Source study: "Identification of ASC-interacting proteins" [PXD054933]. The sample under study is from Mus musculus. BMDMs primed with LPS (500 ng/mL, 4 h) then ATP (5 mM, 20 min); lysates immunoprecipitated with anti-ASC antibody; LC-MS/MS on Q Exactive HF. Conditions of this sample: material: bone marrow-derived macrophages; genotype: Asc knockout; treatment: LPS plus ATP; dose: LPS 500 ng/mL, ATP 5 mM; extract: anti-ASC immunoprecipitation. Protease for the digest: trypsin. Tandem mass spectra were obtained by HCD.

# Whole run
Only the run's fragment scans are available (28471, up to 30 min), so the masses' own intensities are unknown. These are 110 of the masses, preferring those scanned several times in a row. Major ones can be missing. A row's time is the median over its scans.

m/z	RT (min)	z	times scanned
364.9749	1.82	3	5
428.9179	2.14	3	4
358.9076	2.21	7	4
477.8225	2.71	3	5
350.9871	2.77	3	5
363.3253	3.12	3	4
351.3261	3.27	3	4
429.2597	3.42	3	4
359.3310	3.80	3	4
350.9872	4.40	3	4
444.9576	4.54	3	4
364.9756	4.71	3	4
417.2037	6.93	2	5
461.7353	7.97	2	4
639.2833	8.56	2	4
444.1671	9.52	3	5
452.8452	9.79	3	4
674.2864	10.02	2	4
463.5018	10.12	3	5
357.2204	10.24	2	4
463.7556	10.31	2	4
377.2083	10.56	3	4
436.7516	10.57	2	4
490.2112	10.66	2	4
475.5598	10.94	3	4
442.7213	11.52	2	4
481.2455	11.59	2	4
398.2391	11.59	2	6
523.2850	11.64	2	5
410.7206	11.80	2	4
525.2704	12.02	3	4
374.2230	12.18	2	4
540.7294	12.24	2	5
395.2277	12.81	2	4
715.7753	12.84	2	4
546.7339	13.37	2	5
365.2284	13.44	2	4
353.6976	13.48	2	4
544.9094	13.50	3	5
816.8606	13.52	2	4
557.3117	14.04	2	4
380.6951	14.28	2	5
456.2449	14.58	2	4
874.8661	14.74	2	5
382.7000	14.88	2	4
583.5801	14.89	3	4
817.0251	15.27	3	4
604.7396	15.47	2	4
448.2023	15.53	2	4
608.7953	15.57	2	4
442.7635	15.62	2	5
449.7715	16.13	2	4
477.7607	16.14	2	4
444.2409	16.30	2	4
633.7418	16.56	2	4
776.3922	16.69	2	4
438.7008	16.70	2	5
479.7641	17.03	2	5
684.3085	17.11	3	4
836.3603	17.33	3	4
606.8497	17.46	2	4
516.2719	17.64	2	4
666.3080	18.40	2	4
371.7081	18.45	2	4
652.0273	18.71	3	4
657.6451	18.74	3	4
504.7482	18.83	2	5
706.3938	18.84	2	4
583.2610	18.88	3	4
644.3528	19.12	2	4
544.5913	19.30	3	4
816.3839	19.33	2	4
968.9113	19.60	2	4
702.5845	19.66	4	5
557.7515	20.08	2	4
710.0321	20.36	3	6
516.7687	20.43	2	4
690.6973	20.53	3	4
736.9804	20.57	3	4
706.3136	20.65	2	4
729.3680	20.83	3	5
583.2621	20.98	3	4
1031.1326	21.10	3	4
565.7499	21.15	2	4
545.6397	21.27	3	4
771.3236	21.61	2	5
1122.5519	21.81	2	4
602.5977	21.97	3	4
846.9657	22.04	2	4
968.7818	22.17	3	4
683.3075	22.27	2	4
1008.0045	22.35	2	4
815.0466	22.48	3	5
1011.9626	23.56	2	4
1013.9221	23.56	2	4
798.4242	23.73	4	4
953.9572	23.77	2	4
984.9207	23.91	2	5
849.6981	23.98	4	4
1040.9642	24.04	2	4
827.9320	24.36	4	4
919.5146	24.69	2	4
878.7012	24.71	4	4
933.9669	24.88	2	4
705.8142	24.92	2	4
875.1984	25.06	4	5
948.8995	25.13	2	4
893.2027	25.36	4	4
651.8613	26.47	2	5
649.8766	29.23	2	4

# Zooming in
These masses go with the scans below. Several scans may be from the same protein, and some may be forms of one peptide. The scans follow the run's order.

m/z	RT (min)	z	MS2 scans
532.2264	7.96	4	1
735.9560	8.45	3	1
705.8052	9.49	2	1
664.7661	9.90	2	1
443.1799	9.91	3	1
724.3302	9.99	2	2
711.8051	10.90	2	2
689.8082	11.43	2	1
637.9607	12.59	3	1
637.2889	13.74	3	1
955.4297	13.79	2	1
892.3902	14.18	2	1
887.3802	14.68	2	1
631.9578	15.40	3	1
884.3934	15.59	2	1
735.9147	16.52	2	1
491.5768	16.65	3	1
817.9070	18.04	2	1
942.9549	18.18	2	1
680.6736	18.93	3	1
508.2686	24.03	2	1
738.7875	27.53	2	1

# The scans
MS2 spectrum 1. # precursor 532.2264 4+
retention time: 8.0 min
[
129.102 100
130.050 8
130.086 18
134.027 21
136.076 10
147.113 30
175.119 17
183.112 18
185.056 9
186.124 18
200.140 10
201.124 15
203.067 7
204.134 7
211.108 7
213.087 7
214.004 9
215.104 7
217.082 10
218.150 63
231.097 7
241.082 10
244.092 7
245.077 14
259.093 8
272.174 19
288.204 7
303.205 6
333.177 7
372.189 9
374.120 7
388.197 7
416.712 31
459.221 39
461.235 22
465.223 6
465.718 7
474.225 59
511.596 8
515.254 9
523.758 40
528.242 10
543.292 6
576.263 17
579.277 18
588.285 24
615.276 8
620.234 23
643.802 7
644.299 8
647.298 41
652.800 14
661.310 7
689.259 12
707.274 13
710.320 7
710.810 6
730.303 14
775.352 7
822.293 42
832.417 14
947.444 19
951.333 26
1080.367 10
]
Fragment annotation: 147.113 = y1 +K, 218.150 = y2 +A, 333.177 = y3 +D, 461.235 = y5 +GA, 576.263 = y6 +D, 647.298 = y7 +A, 388.197 = y8 2+ +K, 832.417 = y9 +G, 416.712 = y9 2+, 947.444 = y10 +D, 474.225 = y10 2+, 523.758 = y11 2+ +V, 588.285 = y12 2+ +E, 652.800 = y13 2+ +E, 710.320 = y14 2+ +D, 186.124 = b2 +KG, 459.221 = b5 +TGD, 620.234 = b6 +C[+58.0055], 707.274 = b7 +S, 822.293 = b8 +D, 951.333 = b9 +E, 129.102 = y1-H2O, 130.086 = y1-NH3, 200.140 = y2-H2O, 201.124 = y2-NH3, 465.223 = y10-H2O 2+, 579.277 = y12-H2O 2+, 643.802 = y13-H2O 2+, 689.259 = b7-H2O, 185.056 = internal-SD-H2O, 203.067 = internal-SD, 215.104 = internal-VD, 217.082 = internal-DE-CO, 231.097 = internal-EE-CO, 241.082 = internal-EE-H2O, 244.092 = internal-ADG, 245.077 = internal-DE, 259.093 = internal-EE, 372.189 = internal-DGKA, 374.120 = internal-DEE, 644.299 = y13-H2O 2+ 13C
Top hit: KGTGDC[+58.0055]SDEEVDGKADGADAK (90%)
Protein: Myosin-9 (Myh9, Q8VDD5)

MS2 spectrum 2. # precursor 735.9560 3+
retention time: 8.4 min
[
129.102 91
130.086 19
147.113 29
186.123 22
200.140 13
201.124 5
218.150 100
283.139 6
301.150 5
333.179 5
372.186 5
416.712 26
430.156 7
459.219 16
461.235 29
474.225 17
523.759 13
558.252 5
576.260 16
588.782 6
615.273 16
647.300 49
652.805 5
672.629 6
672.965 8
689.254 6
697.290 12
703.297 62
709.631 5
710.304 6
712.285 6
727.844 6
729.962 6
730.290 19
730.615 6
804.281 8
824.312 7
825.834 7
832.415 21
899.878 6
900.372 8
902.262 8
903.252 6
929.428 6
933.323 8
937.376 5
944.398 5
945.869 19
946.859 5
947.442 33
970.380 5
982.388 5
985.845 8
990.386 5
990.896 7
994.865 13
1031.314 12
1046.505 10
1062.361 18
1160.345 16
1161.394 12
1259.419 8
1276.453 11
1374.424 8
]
Relative to scan 1, the neutral mass is about 79.97 Da heavier. Recurring here: that scan's y6, y7, y9, y9 2+, y10, y10 2+, y11 2+ and y13 2+. Moved by the same mass: that scan's b8 to 902.262, b9 to 1031.314.
Fragment annotation: 147.113 = y1 +K, 218.150 = y2 +A, 333.179 = y3 +D, 461.235 = y5 +GA, 576.260 = y6 +D, 647.300 = y7 +A, 832.415 = y9 +GK, 416.712 = y9 2+, 947.442 = y10 +D, 474.225 = y10 2+, 1046.505 = y11 +V, 523.759 = y11 2+, 652.805 = y13 2+ +EE, 186.123 = b2 +KG, 459.219 = b5 +TGD, 902.262 = b8 +C[+58.0055]S[+79.9663]D, 1031.314 = b9 +E, 1160.345 = b10 +E, 1259.419 = b11 +V, 994.865 = b19 2+, 129.102 = y1-H2O, 130.086 = y1-NH3, 200.140 = y2-H2O, 201.124 = y2-NH3, 558.252 = y6-H2O, 929.428 = y10-H2O, 990.386 = y20-H3PO4 2+, 689.254 = b7-H3PO4, 804.281 = b8-H3PO4, 933.323 = b9-H3PO4, 1062.361 = b10-H3PO4, 1276.453 = b12-H3PO4, 945.869 = b19-H3PO4 2+, 985.845 = b19-H2O 2+, 703.297 = prec-H3PO4 3+, 301.150 = internal-DGK, 372.186 = internal-DGKA, 990.896 = y20-H3PO4 2+ 13C
Top hit: KGTGDC[+58.0055]S[+79.9663]DEEVDGKADGADAK (90%)
Protein: Myosin-9 (Myh9, Q8VDD5)

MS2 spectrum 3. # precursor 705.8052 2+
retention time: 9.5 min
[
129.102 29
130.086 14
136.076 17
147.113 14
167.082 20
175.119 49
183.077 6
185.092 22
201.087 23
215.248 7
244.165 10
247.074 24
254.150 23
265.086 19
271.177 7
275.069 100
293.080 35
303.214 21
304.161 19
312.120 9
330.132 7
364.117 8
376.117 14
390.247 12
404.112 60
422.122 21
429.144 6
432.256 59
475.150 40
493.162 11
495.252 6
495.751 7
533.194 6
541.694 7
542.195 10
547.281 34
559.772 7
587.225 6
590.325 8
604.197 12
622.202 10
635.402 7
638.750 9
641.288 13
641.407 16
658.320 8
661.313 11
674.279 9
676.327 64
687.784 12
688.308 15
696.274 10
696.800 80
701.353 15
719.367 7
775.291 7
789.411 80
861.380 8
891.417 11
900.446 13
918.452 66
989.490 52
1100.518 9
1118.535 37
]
Fragment annotation: 147.113 = y1 +K, 303.214 = y2 +R, 432.256 = y3 +E, 547.281 = y4 +D, 676.327 = y5 +E, 789.411 = y6 +L, 918.452 = y7 +E, 989.490 = y8 +A, 495.252 = y8 2+, 1118.535 = y9 +E, 559.772 = y9 2+, 641.288 = y10 2+ +M[+31.9898], 293.080 = b2 +EM[+31.9898], 422.122 = b3 +E, 493.162 = b4 +A, 622.202 = b5 +E, 129.102 = y1-H2O, 130.086 = y1-NH3, 658.320 = y5-H2O, 900.446 = y7-H2O, 1100.518 = y9-H2O, 275.069 = b2-H2O, 404.112 = b3-H2O, 475.150 = b4-H2O, 604.197 = b5-H2O, 265.086 = a2, 696.800 = prec-H2O 2+, 183.077 = internal-EA-H2O, 201.087 = internal-EA, 312.120 = internal-EAE-H2O, 330.132 = internal-EAE, 364.117 = internal-M[+31.9898]EA, 495.751 = y8 2+ 13C
Top hit: EM[+31.9898]EAELEDERK (90%)
Protein: Myosin-9 (Myh9, Q8VDD5)

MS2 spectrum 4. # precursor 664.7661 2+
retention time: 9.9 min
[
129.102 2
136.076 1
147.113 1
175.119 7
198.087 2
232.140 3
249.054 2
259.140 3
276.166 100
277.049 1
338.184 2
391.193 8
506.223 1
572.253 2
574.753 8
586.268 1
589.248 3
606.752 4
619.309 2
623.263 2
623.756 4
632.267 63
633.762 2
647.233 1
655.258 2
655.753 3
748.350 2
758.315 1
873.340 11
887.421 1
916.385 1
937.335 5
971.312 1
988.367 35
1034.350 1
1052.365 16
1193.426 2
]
Fragment annotation: 175.119 = y1 +R, 276.166 = y2 +T, 391.193 = y3 +D, 506.223 = y4 +D, 619.309 = y5 +L, 748.350 = y6 +E, 606.752 = y9 2+ +C[+58.0055]M[+15.9949]R, 277.049 = b2 +DC[+58.0055], 937.335 = b7, 1052.365 = b8 +D, 259.140 = y2-NH3, 887.421 = y7-NH3, 574.753 = y9-CH4SO 2+, 758.315 = b6-CH4SO, 873.340 = b7-CH4SO, 988.367 = b8-CH4SO, 1034.350 = b8-H2O, 249.054 = a2, 632.267 = prec-CH4SO 2+, 655.258 = prec-H2O 2+, 655.753 = prec-NH3 2+
Top hit: DC[+58.0055]M[+15.9949]RELDDTR at M+1 (90%)
Protein: Myosin-9 (Myh9, Q8VDD5)

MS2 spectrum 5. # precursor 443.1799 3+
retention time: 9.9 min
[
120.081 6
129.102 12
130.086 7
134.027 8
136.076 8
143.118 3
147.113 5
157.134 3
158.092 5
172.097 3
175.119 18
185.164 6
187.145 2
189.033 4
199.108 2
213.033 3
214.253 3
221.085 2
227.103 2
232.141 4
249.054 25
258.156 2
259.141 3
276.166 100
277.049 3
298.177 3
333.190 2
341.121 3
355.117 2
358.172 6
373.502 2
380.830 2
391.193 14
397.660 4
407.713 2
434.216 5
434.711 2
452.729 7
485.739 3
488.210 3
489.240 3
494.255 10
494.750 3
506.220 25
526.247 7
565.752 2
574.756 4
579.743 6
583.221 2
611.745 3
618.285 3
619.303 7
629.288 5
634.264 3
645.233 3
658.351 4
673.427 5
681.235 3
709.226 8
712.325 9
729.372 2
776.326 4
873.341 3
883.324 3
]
Fragment annotation: 175.119 = y1 +R, 276.166 = y2 +T, 391.193 = y3 +D, 506.220 = y4 +D, 619.303 = y5 +L, 452.729 = y7 2+ +RE, 526.247 = y8 2+ +M[+15.9949], 277.049 = b2 +DC[+58.0055], 709.226 = b5 +M[+15.9949]RE, 355.117 = b5 2+, 158.092 = y1-NH3, 258.156 = y2-H2O, 259.141 = y2-NH3, 488.210 = y4-H2O, 645.233 = b5-CH4SO, 873.341 = b7-CH4SO, 249.054 = a2, 681.235 = a5
Top hit: DC[+58.0055]M[+15.9949]RELDDTR (90%)
Protein: Myosin-9 (Myh9, Q8VDD5)

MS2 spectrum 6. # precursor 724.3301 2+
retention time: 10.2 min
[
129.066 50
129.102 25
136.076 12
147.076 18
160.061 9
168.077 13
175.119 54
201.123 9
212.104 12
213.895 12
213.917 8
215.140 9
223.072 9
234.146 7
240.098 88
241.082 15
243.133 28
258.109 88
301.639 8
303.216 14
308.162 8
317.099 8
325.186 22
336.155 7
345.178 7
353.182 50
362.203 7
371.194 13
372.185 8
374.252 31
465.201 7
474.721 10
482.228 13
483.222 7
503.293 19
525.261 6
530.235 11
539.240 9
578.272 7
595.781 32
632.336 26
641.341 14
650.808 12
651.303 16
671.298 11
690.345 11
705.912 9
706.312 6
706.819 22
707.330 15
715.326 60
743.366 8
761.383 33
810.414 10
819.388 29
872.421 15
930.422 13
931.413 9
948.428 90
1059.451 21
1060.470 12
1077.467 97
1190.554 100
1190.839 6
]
Fragment annotation: none made
Top hit: none found

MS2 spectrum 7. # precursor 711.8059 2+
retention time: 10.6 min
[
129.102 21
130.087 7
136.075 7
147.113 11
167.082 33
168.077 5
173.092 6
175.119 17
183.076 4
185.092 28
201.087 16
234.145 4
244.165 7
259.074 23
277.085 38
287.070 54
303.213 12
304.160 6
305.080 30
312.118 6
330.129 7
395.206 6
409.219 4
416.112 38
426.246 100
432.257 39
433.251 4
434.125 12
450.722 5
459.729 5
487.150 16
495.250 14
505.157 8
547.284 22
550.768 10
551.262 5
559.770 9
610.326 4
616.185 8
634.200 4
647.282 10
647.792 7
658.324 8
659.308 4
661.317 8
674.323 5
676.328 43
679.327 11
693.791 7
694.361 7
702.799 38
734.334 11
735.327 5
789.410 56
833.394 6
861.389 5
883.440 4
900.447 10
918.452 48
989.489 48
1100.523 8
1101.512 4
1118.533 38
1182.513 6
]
Relative to scan 3, the neutral mass is about 12.00 Da heavier. Recurring here: that scan's y4, y5, y6, y7, y8, y8 2+, y9 and y9 2+. Moved by the same mass: scan 3's b2 to 305.080, b3 to 434.125, b4 to 505.157, b5 to 634.200.
Fragment annotation: 147.113 = y1 +K, 303.213 = y2 +R, 432.257 = y3 +E, 547.284 = y4 +D, 676.328 = y5 +E, 789.410 = y6 +L, 395.206 = y6 2+, 918.452 = y7 +E, 459.729 = y7 2+, 989.489 = y8 +A, 495.250 = y8 2+, 1118.533 = y9 +E, 559.770 = y9 2+, 305.080 = b2 +[+27.9949]-EM[+15.9949], 434.125 = b3 +E, 505.157 = b4 +A, 634.200 = b5 +E, 129.102 = y1-H2O, 130.087 = y1-NH3, 658.324 = y5-H2O, 659.308 = y5-NH3, 900.447 = y7-H2O, 450.722 = y7-H2O 2+, 1100.523 = y9-H2O, 1101.512 = y9-NH3, 550.768 = y9-H2O 2+, 551.262 = y9-NH3 2+, 287.070 = b2-H2O, 416.112 = b3-H2O, 487.150 = b4-H2O, 616.185 = b5-H2O, 277.085 = a2, 702.799 = prec-H2O 2+, 173.092 = internal-EA-CO, 183.076 = internal-EA-H2O, 201.087 = internal-EA, 312.118 = internal-EAE-H2O, 330.129 = internal-EAE
Top hit: [+27.9949]-EM[+15.9949]EAELEDERK (70%)
Protein: Myosin-9 (Myh9, Q8VDD5), if the peptide is right

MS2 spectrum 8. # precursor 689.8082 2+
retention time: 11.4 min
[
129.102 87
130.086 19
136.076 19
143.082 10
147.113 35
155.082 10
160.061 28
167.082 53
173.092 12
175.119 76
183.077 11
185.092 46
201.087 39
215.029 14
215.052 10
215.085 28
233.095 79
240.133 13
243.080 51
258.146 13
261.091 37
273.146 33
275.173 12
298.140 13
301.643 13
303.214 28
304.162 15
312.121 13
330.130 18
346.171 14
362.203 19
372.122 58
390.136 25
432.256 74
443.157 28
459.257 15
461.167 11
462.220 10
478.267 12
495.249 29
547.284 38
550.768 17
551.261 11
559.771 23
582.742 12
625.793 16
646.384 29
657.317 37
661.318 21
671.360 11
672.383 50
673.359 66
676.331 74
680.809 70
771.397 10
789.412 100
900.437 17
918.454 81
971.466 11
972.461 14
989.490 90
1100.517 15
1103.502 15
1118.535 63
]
Relative to scan 3, the neutral mass is about 31.99 Da lighter. Recurring here: that scan's y4, y5, y6, y7, y8, y8 2+, y9 and y9 2+. Shifted by that mass: scan 3's b2 to 261.091, b3 to 390.136, b4 to 461.167.
Fragment annotation: 147.113 = y1 +K, 303.214 = y2 +R, 432.256 = y3 +E, 547.284 = y4 +D, 676.331 = y5 +E, 789.412 = y6 +L, 918.454 = y7 +E, 989.490 = y8 +A, 495.249 = y8 2+, 1118.535 = y9 +E, 559.771 = y9 2+, 261.091 = b2 +EM, 390.136 = b3 +E, 461.167 = b4 +A, 129.102 = y1-H2O, 130.086 = y1-NH3, 771.397 = y6-H2O, 900.437 = y7-H2O, 972.461 = y8-NH3, 1100.517 = y9-H2O, 550.768 = y9-H2O 2+, 551.261 = y9-NH3 2+, 243.080 = b2-H2O, 372.122 = b3-H2O, 443.157 = b4-H2O, 233.095 = a2, 680.809 = prec-H2O 2+, 173.092 = internal-EA-CO, 183.077 = internal-EA-H2O, 201.087 = internal-EA, 312.121 = internal-EAE-H2O, 330.130 = internal-EAE
Top hit: EMEAELEDERK (99%)
Protein: Myosin-9 (Myh9, Q8VDD5)

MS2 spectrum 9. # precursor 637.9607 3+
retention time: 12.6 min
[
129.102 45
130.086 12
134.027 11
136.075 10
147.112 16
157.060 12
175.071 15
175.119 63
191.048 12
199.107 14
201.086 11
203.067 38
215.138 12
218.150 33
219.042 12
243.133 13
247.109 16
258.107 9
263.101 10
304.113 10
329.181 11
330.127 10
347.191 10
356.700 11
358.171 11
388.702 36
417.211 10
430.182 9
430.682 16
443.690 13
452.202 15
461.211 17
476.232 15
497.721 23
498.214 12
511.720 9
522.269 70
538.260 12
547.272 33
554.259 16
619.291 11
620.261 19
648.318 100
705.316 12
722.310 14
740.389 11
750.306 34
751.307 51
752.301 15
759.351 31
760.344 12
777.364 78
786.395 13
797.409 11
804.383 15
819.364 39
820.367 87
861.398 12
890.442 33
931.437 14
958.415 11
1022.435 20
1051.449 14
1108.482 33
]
Fragment annotation: 147.112 = y1 +K, 218.150 = y2 +A, 347.191 = y3 +E, 476.232 = y4 +E, 547.272 = y5 +A, 648.318 = y6 +T, 777.364 = y7 +E, 890.442 = y8 +L, 1051.449 = y9 +C[+58.0055], 1108.482 = y10 +G, 129.102 = b2 2+ +KK, 705.316 = b6, 804.383 = b7 +V, 861.398 = b8 +G, 1022.435 = b9 +C[+58.0055], 511.720 = b9 2+, 130.086 = y1-NH3, 329.181 = y3-H2O, 759.351 = y7-H2O, 760.344 = y7-NH3, 740.389 = b7-CH4SO, 786.395 = b7-H2O, 797.409 = b8-CH4SO, 330.127 = internal-AEE
Top hit: KKM[+15.9949]EDGVGC[+58.0055]LETAEEAK (90%)
Protein: Myosin-9 (Myh9, Q8VDD5)

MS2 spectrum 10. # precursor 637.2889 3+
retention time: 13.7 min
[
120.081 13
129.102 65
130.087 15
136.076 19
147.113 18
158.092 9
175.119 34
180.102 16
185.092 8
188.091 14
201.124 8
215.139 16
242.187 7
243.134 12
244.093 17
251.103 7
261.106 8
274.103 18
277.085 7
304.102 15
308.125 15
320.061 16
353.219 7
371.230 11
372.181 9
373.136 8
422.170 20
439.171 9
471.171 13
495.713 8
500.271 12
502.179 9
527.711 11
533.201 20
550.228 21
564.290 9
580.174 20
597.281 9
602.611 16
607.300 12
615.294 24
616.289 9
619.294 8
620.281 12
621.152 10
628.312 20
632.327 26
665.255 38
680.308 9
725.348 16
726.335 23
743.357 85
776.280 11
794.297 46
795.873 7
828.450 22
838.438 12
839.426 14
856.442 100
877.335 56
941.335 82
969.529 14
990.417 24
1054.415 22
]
Fragment annotation: 147.113 = y1 +K, 308.125 = y2 +C[+58.0055], 422.170 = y3 +N, 550.228 = y4 +Q, 665.255 = y5 +D, 794.297 = y6 +E, 941.335 = y7 +M[+15.9949], 471.171 = y7 2+, 1054.415 = y8 +I, 527.711 = y8 2+, 242.187 = b2 +KL, 371.230 = b3 +E, 500.271 = b4 +E, 615.294 = b5 +D, 743.357 = b6 +Q, 372.181 = b6 2+, 856.442 = b7 +I, 969.529 = b8 +I, 129.102 = y1-H2O, 130.087 = y1-NH3, 533.201 = y4-NH3, 776.280 = y6-H2O, 877.335 = y7-CH4SO, 439.171 = y7-CH4SO 2+, 990.417 = y8-CH4SO, 495.713 = y8-CH4SO 2+, 353.219 = b3-H2O, 597.281 = b5-H2O, 725.348 = b6-H2O, 726.335 = b6-NH3, 838.438 = b7-H2O, 828.450 = a7, 215.139 = internal-LE-CO, 243.134 = internal-LE, 244.093 = internal-DQ, 277.085 = internal-M[+15.9949]E, 373.136 = internal-EDQ, 502.179 = internal-EEDQ
Top hit: KLEEDQIIM[+15.9949]EDQNC[+58.0055]K (90%)
Protein: Myosin-9 (Myh9, Q8VDD5)

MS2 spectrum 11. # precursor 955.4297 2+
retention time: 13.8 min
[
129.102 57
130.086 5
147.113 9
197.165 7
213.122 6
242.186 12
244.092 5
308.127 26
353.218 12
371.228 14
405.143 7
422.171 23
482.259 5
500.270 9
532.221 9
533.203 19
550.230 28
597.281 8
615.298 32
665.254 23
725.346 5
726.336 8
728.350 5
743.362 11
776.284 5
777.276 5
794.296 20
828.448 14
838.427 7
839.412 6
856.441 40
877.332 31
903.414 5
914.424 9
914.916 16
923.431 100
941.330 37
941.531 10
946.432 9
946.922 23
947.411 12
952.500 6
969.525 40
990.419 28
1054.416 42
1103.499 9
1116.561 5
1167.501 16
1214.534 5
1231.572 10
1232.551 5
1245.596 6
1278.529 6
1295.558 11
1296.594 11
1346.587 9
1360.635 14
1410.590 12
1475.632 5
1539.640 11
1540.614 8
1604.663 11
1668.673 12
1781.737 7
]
The same neutral mass as scan 10, at another charge and at about the same time. Shared peaks include that scan's y1, y2, y3, y4, y5, y6, y7 and y8.
Fragment annotation: 147.113 = y1 +K, 308.127 = y2 +C[+58.0055], 422.171 = y3 +N, 550.230 = y4 +Q, 665.254 = y5 +D, 794.296 = y6 +E, 941.330 = y7 +M[+15.9949], 1054.416 = y8 +I, 1167.501 = y9 +I, 1295.558 = y10 +Q, 1410.590 = y11 +D, 1539.640 = y12 +E, 1668.673 = y13 +E, 1781.737 = y14 +L, 242.186 = b2 +KL, 371.228 = b3 +E, 500.270 = b4 +E, 615.298 = b5 +D, 743.362 = b6 +Q, 856.441 = b7 +I, 969.525 = b8 +I, 1116.561 = b9 +M[+15.9949], 1245.596 = b10 +E, 1360.635 = b11 +D, 129.102 = y1-H2O, 130.086 = y1-NH3, 405.143 = y3-NH3, 532.221 = y4-H2O, 533.203 = y4-NH3, 776.284 = y6-H2O, 777.276 = y6-NH3, 877.332 = y7-CH4SO, 990.419 = y8-CH4SO, 1103.499 = y9-CH4SO, 1278.529 = y10-NH3, 1346.587 = y11-CH4SO, 1475.632 = y12-CH4SO, 1604.663 = y13-CH4SO, 353.218 = b3-H2O, 482.259 = b4-H2O, 597.281 = b5-H2O, 725.346 = b6-H2O, 726.336 = b6-NH3, 838.427 = b7-H2O, 839.412 = b7-NH3, 952.500 = b8-NH3, 828.448 = a7, 941.531 = a8, 923.431 = prec-CH4SO 2+, 946.432 = prec-H2O 2+, 946.922 = prec-NH3 2+, 244.092 = internal-DQ
Top hit: KLEEDQIIM[+15.9949]EDQNC[+58.0055]K (90%)
Protein: Myosin-9 (Myh9, Q8VDD5)

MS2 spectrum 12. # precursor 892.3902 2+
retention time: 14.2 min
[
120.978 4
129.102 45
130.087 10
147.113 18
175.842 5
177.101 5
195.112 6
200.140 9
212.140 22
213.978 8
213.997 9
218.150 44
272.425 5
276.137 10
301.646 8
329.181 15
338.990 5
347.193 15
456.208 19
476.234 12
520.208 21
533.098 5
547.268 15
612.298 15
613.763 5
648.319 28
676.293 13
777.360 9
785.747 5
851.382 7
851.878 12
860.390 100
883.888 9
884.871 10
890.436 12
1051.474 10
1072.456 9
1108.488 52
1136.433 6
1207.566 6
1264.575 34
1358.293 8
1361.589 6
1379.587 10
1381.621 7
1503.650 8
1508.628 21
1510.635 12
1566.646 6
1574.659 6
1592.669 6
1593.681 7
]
Compared with scan 9, the neutral mass is about 128.09 Da lighter. The peaks in common include scan 9's y2, y3, y4, y5, y6, y7, y8 and y10. Moved by the same mass: scan 9's b7 to 676.293 (b6 here).
Fragment annotation: 147.113 = y1 +K, 218.150 = y2 +A, 347.193 = y3 +E, 476.234 = y4 +E, 547.268 = y5 +A, 648.319 = y6 +T, 777.360 = y7 +E, 890.436 = y8 +L, 1051.474 = y9 +C[+58.0055], 1108.488 = y10 +G, 1207.566 = y11 +V, 1264.575 = y12 +G, 1379.587 = y13 +D, 1508.628 = y14 +E, 276.137 = b2 +KM[+15.9949], 520.208 = b4 +ED, 676.293 = b6 +GV, 1566.646 = b14, 129.102 = y1-H2O, 130.087 = y1-NH3, 200.140 = y2-H2O, 329.181 = y3-H2O, 1361.589 = y13-H2O, 212.140 = b2-CH4SO, 456.208 = b4-CH4SO, 612.298 = b6-CH4SO, 1072.456 = b10-CH4SO, 860.390 = prec-CH4SO 2+, 883.888 = prec-NH3 2+
Top hit: KM[+15.9949]EDGVGC[+58.0055]LETAEEAK (90%)
Protein: Myosin-9 (Myh9, Q8VDD5)

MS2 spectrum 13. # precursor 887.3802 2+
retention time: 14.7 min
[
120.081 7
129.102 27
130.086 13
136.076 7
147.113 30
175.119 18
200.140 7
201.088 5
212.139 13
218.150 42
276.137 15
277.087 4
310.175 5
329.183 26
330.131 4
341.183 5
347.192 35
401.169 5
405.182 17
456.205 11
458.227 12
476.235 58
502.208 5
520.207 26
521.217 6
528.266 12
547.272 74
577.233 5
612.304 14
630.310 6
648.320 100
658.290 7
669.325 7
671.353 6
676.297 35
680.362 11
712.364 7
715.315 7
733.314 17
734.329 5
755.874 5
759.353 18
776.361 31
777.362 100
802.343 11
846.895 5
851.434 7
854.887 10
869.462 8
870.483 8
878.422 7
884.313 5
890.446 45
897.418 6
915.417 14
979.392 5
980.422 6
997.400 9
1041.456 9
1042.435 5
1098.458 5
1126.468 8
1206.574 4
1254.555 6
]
Fragment annotation: 147.113 = y1 +K, 218.150 = y2 +A, 347.192 = y3 +E, 476.235 = y4 +E, 547.272 = y5 +A, 648.320 = y6 +T, 777.362 = y7 +E, 890.446 = y8 +L, 1098.458 = y10 +GC[+47.9847], 1254.555 = y12 +GV, 276.137 = b2 +KM[+15.9949], 405.182 = b3 +E, 520.207 = b4 +D, 577.233 = b5 +G, 676.297 = b6 +V, 733.314 = b7 +G, 884.313 = b8 +C[+47.9847], 997.400 = b9 +L, 129.102 = y1-H2O, 130.086 = y1-NH3, 200.140 = y2-H2O, 329.183 = y3-H2O, 458.227 = y4-H2O, 630.310 = y6-H2O, 759.353 = y7-H2O, 212.139 = b2-CH4SO, 341.183 = b3-CH4SO, 658.290 = b6-H2O, 979.392 = b9-H2O, 201.088 = internal-AE, 277.087 = internal-M[+15.9949]E, 330.131 = internal-AEE, 401.169 = internal-EDGV
Top hit: KM[+15.9949]EDGVGC[+47.9847]LETAEEAK (40%)
Protein: Myosin-9 (Myh9, Q8VDD5), if the peptide is right

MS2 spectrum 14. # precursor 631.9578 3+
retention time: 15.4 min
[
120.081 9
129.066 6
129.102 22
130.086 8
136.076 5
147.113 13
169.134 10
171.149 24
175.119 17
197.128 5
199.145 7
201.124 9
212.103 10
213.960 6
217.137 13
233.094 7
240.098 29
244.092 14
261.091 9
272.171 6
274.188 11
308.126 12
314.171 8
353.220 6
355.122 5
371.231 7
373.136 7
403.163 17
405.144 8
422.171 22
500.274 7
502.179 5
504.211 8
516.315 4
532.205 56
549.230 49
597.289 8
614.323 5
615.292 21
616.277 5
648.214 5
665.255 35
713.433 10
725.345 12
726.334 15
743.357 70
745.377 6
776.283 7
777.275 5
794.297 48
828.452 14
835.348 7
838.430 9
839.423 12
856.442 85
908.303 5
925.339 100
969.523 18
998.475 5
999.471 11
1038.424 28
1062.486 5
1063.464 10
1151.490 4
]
Against scan 11, this peptide measures about 15.99 Da lighter. The peaks in common include scan 11's b6, b7, b8, y1, y2, y3, y5 and y6. Shifted by that mass: that scan's y7 to 925.339, y8 to 1038.424.
Fragment annotation: 147.113 = y1 +K, 308.126 = y2 +C[+58.0055], 422.171 = y3 +N, 665.255 = y5 +DQ, 794.297 = y6 +E, 925.339 = y7 +M, 1038.424 = y8 +I, 371.231 = b3 +KLE, 500.274 = b4 +E, 743.357 = b6 +DQ, 856.442 = b7 +I, 969.523 = b8 +I, 129.102 = y1-H2O, 130.086 = y1-NH3, 405.144 = y3-NH3, 776.283 = y6-H2O, 777.275 = y6-NH3, 353.220 = b3-H2O, 597.289 = b5-H2O, 725.345 = b6-H2O, 726.334 = b6-NH3, 838.430 = b7-H2O, 828.452 = a7, 233.094 = internal-ME-CO, 244.092 = internal-DQ, 261.091 = internal-ME, 355.122 = internal-EDQ-H2O, 373.136 = internal-EDQ, 502.179 = internal-EEDQ
Top hit: KLEEDQIIMEDQNC[+58.0055]K (90%)
Protein: Myosin-9 (Myh9, Q8VDD5)

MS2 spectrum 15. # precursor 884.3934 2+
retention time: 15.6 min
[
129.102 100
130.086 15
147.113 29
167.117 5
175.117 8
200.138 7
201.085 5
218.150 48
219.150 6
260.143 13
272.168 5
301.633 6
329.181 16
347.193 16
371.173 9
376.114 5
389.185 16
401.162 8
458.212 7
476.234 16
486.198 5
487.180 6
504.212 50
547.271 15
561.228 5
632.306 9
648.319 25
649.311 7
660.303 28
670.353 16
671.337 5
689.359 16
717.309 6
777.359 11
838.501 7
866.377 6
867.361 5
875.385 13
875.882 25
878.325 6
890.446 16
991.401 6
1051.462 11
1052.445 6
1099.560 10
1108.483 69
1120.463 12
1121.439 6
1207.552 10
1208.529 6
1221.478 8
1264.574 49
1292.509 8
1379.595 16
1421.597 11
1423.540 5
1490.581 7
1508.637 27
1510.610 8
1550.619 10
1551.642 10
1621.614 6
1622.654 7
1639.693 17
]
Relative to scan 12, the neutral mass is about 15.99 Da lighter. Recurring here: that scan's y7, y8, y9, y10, y11, y12, y13 and y14. Moved by the same mass: scan 12's b2 to 260.143, b4 to 504.212, b6 to 660.303.
Fragment annotation: 147.113 = y1 +K, 218.150 = y2 +A, 347.193 = y3 +E, 476.234 = y4 +E, 547.271 = y5 +A, 648.319 = y6 +T, 777.359 = y7 +E, 890.446 = y8 +L, 1051.462 = y9 +C[+58.0055], 1108.483 = y10 +G, 1207.552 = y11 +V, 1264.574 = y12 +G, 1379.595 = y13 +D, 1508.637 = y14 +E, 1639.693 = y15 +M, 260.143 = b2 +KM, 389.185 = b3 +E, 504.212 = b4 +D, 561.228 = b5 +G, 660.303 = b6 +V, 1120.463 = b10, 1421.597 = b13 +TAE, 129.102 = y1-H2O, 130.086 = y1-NH3, 200.138 = y2-H2O, 329.181 = y3-H2O, 1622.654 = y15-NH3, 371.173 = b3-H2O, 486.198 = b4-H2O, 487.180 = b4-NH3, 632.306 = a6, 875.385 = prec-H2O 2+, 875.882 = prec-NH3 2+
Top hit: KMEDGVGC[+58.0055]LETAEEAK (90%)
Protein: Myosin-9 (Myh9, Q8VDD5)

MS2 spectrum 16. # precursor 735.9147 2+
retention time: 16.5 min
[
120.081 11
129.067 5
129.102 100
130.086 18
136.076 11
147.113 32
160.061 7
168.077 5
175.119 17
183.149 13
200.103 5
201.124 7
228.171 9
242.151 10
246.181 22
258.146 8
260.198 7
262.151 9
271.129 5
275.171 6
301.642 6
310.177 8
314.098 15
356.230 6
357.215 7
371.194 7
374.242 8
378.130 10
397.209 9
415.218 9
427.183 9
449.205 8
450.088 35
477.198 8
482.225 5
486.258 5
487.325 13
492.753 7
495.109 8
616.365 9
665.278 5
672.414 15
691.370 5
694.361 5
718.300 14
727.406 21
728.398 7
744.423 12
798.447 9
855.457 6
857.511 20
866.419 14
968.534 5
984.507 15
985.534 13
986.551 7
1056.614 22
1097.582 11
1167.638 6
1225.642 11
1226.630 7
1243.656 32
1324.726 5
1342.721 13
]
Fragment annotation: none made
Top hit: no confident match

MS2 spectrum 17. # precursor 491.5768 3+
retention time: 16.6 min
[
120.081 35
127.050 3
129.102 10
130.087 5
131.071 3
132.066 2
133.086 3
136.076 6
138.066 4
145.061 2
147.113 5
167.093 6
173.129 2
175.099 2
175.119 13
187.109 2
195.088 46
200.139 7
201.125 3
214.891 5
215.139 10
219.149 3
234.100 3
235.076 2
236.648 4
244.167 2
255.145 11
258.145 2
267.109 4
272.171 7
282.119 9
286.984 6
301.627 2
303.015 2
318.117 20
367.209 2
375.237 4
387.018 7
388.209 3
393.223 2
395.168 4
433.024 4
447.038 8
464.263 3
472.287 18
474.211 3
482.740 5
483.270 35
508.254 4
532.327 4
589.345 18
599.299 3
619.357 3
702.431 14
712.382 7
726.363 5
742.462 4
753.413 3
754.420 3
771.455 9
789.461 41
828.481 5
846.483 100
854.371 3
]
Fragment annotation: 175.119 = y1 +R, 375.237 = y3 +SL, 472.287 = y4 +P, 236.648 = y4 2+, 619.357 = y5 +F, 267.109 = b2 +EH, 395.168 = b3 +Q, 508.254 = b4 +I, 854.371 = b8, 120.081 = immonium F
Top hit: EHQISSGDFPSLR (70%)
Protein: EH domain-containing protein 1 (Ehd1, Q9WVK4), if the peptide is right

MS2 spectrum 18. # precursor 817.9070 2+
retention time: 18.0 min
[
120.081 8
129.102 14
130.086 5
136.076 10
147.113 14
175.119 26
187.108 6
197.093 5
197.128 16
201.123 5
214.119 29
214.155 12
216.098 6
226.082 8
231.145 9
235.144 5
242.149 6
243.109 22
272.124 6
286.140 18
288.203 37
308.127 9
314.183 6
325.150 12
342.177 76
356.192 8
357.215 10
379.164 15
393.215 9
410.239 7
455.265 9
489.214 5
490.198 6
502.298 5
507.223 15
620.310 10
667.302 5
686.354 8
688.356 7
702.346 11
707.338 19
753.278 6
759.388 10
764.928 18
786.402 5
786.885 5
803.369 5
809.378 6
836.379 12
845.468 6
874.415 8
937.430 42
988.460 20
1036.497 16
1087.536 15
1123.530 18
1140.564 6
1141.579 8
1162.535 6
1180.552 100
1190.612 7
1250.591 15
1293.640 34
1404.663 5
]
Fragment annotation: 147.113 = y1 +K, 308.127 = y2 +C[+58.0055], 379.164 = y3 +A, 507.223 = y4 +Q, 620.310 = y5 +L, 707.338 = y6 +S, 836.379 = y7 +E, 937.430 = y8 +T, 1036.497 = y9 +V, 1123.530 = y10 +S, 1180.552 = y11 +G, 1293.640 = y12 +I, 214.119 = b2 +VN, 342.177 = b3 +Q, 455.265 = b4 +I, 129.102 = y1-H2O, 130.086 = y1-NH3, 489.214 = y4-H2O, 490.198 = y4-NH3, 1162.535 = y11-H2O, 1404.663 = y13-NH3, 702.346 = y13-H2O 2+, 197.093 = b2-NH3, 325.150 = b3-NH3, 314.183 = a3, 187.108 = internal-SV, 201.123 = internal-VT, 214.155 = internal-QI-CO, 242.149 = internal-QI, 243.109 = internal-NQ, 356.192 = internal-NQI, 357.215 = internal-IGSV
Top hit: VNQIGSVTESLQAC[+58.0055]K (85%); or VNQIGSVTESIQAC[+58.0055]K (5%)
I/L variants: identical fragment masses.
Protein: Alpha-enolase (Eno1, P17182) (or a close relative)

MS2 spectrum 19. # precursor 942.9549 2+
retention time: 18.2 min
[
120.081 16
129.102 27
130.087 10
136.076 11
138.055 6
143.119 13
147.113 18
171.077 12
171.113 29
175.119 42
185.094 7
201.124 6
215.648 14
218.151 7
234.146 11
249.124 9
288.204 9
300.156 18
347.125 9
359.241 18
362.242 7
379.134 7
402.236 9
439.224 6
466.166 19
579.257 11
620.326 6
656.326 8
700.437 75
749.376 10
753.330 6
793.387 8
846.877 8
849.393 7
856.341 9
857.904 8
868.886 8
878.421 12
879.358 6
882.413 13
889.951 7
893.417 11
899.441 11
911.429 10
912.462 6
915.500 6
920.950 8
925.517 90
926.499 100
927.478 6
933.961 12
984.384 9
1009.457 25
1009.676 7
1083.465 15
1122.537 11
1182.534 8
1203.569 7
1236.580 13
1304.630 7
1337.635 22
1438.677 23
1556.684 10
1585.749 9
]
Fragment annotation: 147.113 = y1 +K, 234.146 = y2 +S, 362.242 = y3 +K, 620.326 = y5 +EE, 749.376 = y6 +E, 878.421 = y7 +E, 1009.457 = y8 +M, 1122.537 = y9 +L, 1236.580 = y10 +N, 1337.635 = y11 +T, 1438.677 = y12 +T, 1585.749 = y13 +F, 793.387 = y13 2+, 857.904 = y14 2+ +E, 893.417 = y15 2+ +A, 171.113 = b2 +VA, 300.156 = b3 +E, 129.102 = y1-H2O, 130.087 = y1-NH3, 849.393 = y14-NH3 2+, 143.119 = a2, 933.961 = prec-H2O 2+, 120.081 = immonium F
Top hit: VAEFTTNLMEEEEKSK (90%)
Protein: Myosin-9 (Myh9, Q8VDD5)

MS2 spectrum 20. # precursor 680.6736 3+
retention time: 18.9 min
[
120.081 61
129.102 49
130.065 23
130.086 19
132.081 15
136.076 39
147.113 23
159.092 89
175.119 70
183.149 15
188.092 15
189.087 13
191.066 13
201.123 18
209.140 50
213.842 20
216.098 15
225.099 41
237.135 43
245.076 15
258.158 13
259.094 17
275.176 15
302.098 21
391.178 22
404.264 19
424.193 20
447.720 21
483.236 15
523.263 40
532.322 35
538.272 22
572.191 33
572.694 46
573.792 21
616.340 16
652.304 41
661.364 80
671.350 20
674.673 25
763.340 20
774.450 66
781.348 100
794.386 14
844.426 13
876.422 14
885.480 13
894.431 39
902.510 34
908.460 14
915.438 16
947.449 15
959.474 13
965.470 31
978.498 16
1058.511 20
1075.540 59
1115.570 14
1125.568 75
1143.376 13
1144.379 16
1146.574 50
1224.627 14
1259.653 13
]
Fragment annotation: none made
Top hit: no peptide assigned

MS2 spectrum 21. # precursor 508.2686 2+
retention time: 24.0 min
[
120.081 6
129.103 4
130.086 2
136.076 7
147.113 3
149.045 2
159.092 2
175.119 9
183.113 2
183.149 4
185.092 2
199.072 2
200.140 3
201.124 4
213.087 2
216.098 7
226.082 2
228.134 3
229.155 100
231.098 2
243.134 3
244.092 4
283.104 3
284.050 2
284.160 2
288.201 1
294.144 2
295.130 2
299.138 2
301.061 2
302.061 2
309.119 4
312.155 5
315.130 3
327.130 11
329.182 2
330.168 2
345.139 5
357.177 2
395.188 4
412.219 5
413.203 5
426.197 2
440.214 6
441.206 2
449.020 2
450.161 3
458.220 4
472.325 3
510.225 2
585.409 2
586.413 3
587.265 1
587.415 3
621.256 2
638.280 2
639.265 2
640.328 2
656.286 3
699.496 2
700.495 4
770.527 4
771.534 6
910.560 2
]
Fragment annotation: 229.155 = y2 +PL, 231.098 = b2 +ET, 345.139 = b3 +N, 458.220 = b4 +L, 587.265 = b5 +E, 213.087 = b2-H2O, 327.130 = b3-H2O, 440.214 = b4-H2O, 656.286 = b6-H2O, 183.113 = internal-SL-H2O, 200.140 = internal-NL-CO, 201.124 = internal-SL, 216.098 = internal-TN, 228.134 = internal-NL, 243.134 = internal-LE, 312.155 = internal-LES-H2O, 329.182 = internal-TNL, 330.168 = internal-LES, 357.177 = internal-NLE
Top hit: ETNLESLPL (98%)
Protein: Vimentin (Vim, P20152)

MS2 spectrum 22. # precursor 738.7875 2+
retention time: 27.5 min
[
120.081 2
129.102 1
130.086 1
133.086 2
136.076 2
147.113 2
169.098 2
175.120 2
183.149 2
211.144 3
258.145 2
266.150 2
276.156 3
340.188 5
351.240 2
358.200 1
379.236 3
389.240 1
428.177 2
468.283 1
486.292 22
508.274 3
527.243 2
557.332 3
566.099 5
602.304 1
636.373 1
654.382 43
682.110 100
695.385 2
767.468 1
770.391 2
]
Fragment annotation: none made
Top hit: unknown

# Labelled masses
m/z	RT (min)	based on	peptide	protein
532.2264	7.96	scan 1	KGTGDC[+58.0055]SDEEVDGKADGADAK	Myh9
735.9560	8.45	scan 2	KGTGDC[+58.0055]S[+79.9663]DEEVDGKADGADAK	Myh9
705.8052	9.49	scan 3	EM[+31.9898]EAELEDERK	Myh9
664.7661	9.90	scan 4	DC[+58.0055]M[+15.9949]RELDDTR at M+1	Myh9
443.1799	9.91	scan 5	DC[+58.0055]M[+15.9949]RELDDTR	Myh9
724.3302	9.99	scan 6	unlabelled	-
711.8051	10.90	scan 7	[+27.9949]-EM[+15.9949]EAELEDERK (uncertain)	Myh9, if the peptide is right
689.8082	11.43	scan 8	EMEAELEDERK	Myh9
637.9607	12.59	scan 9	KKM[+15.9949]EDGVGC[+58.0055]LETAEEAK	Myh9
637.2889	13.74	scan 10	KLEEDQIIM[+15.9949]EDQNC[+58.0055]K	Myh9
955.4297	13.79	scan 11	KLEEDQIIM[+15.9949]EDQNC[+58.0055]K	Myh9
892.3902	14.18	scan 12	KM[+15.9949]EDGVGC[+58.0055]LETAEEAK	Myh9
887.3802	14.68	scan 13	KM[+15.9949]EDGVGC[+47.9847]LETAEEAK (only a guess)	Myh9, if the peptide is right
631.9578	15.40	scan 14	KLEEDQIIMEDQNC[+58.0055]K	Myh9
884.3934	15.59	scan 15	KMEDGVGC[+58.0055]LETAEEAK	Myh9
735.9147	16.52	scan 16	unlabelled	-
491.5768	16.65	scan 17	EHQISSGDFPSLR (uncertain)	Ehd1, if the peptide is right
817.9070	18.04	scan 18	VNQIGSVTESLQAC[+58.0055]K	Eno1 (or a close relative)
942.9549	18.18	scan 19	VAEFTTNLMEEEEKSK	Myh9
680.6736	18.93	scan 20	unlabelled	-
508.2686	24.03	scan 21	ETNLESLPL	Vim
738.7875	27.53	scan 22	unlabelled	-

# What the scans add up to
- Scans 1, 2, 3, 4, 5, 8, 9, 10, 11, 12, 14, 15 and 19: 7 peptides of Myosin-9 (Myh9, Q8VDD5). These scans cover residues 975-989, 1001-1016, 1371-1387, 1593-1603, 1649-1658 and 1937-1957 of its 1960 residues. Scans 7 and 13 may belong here too.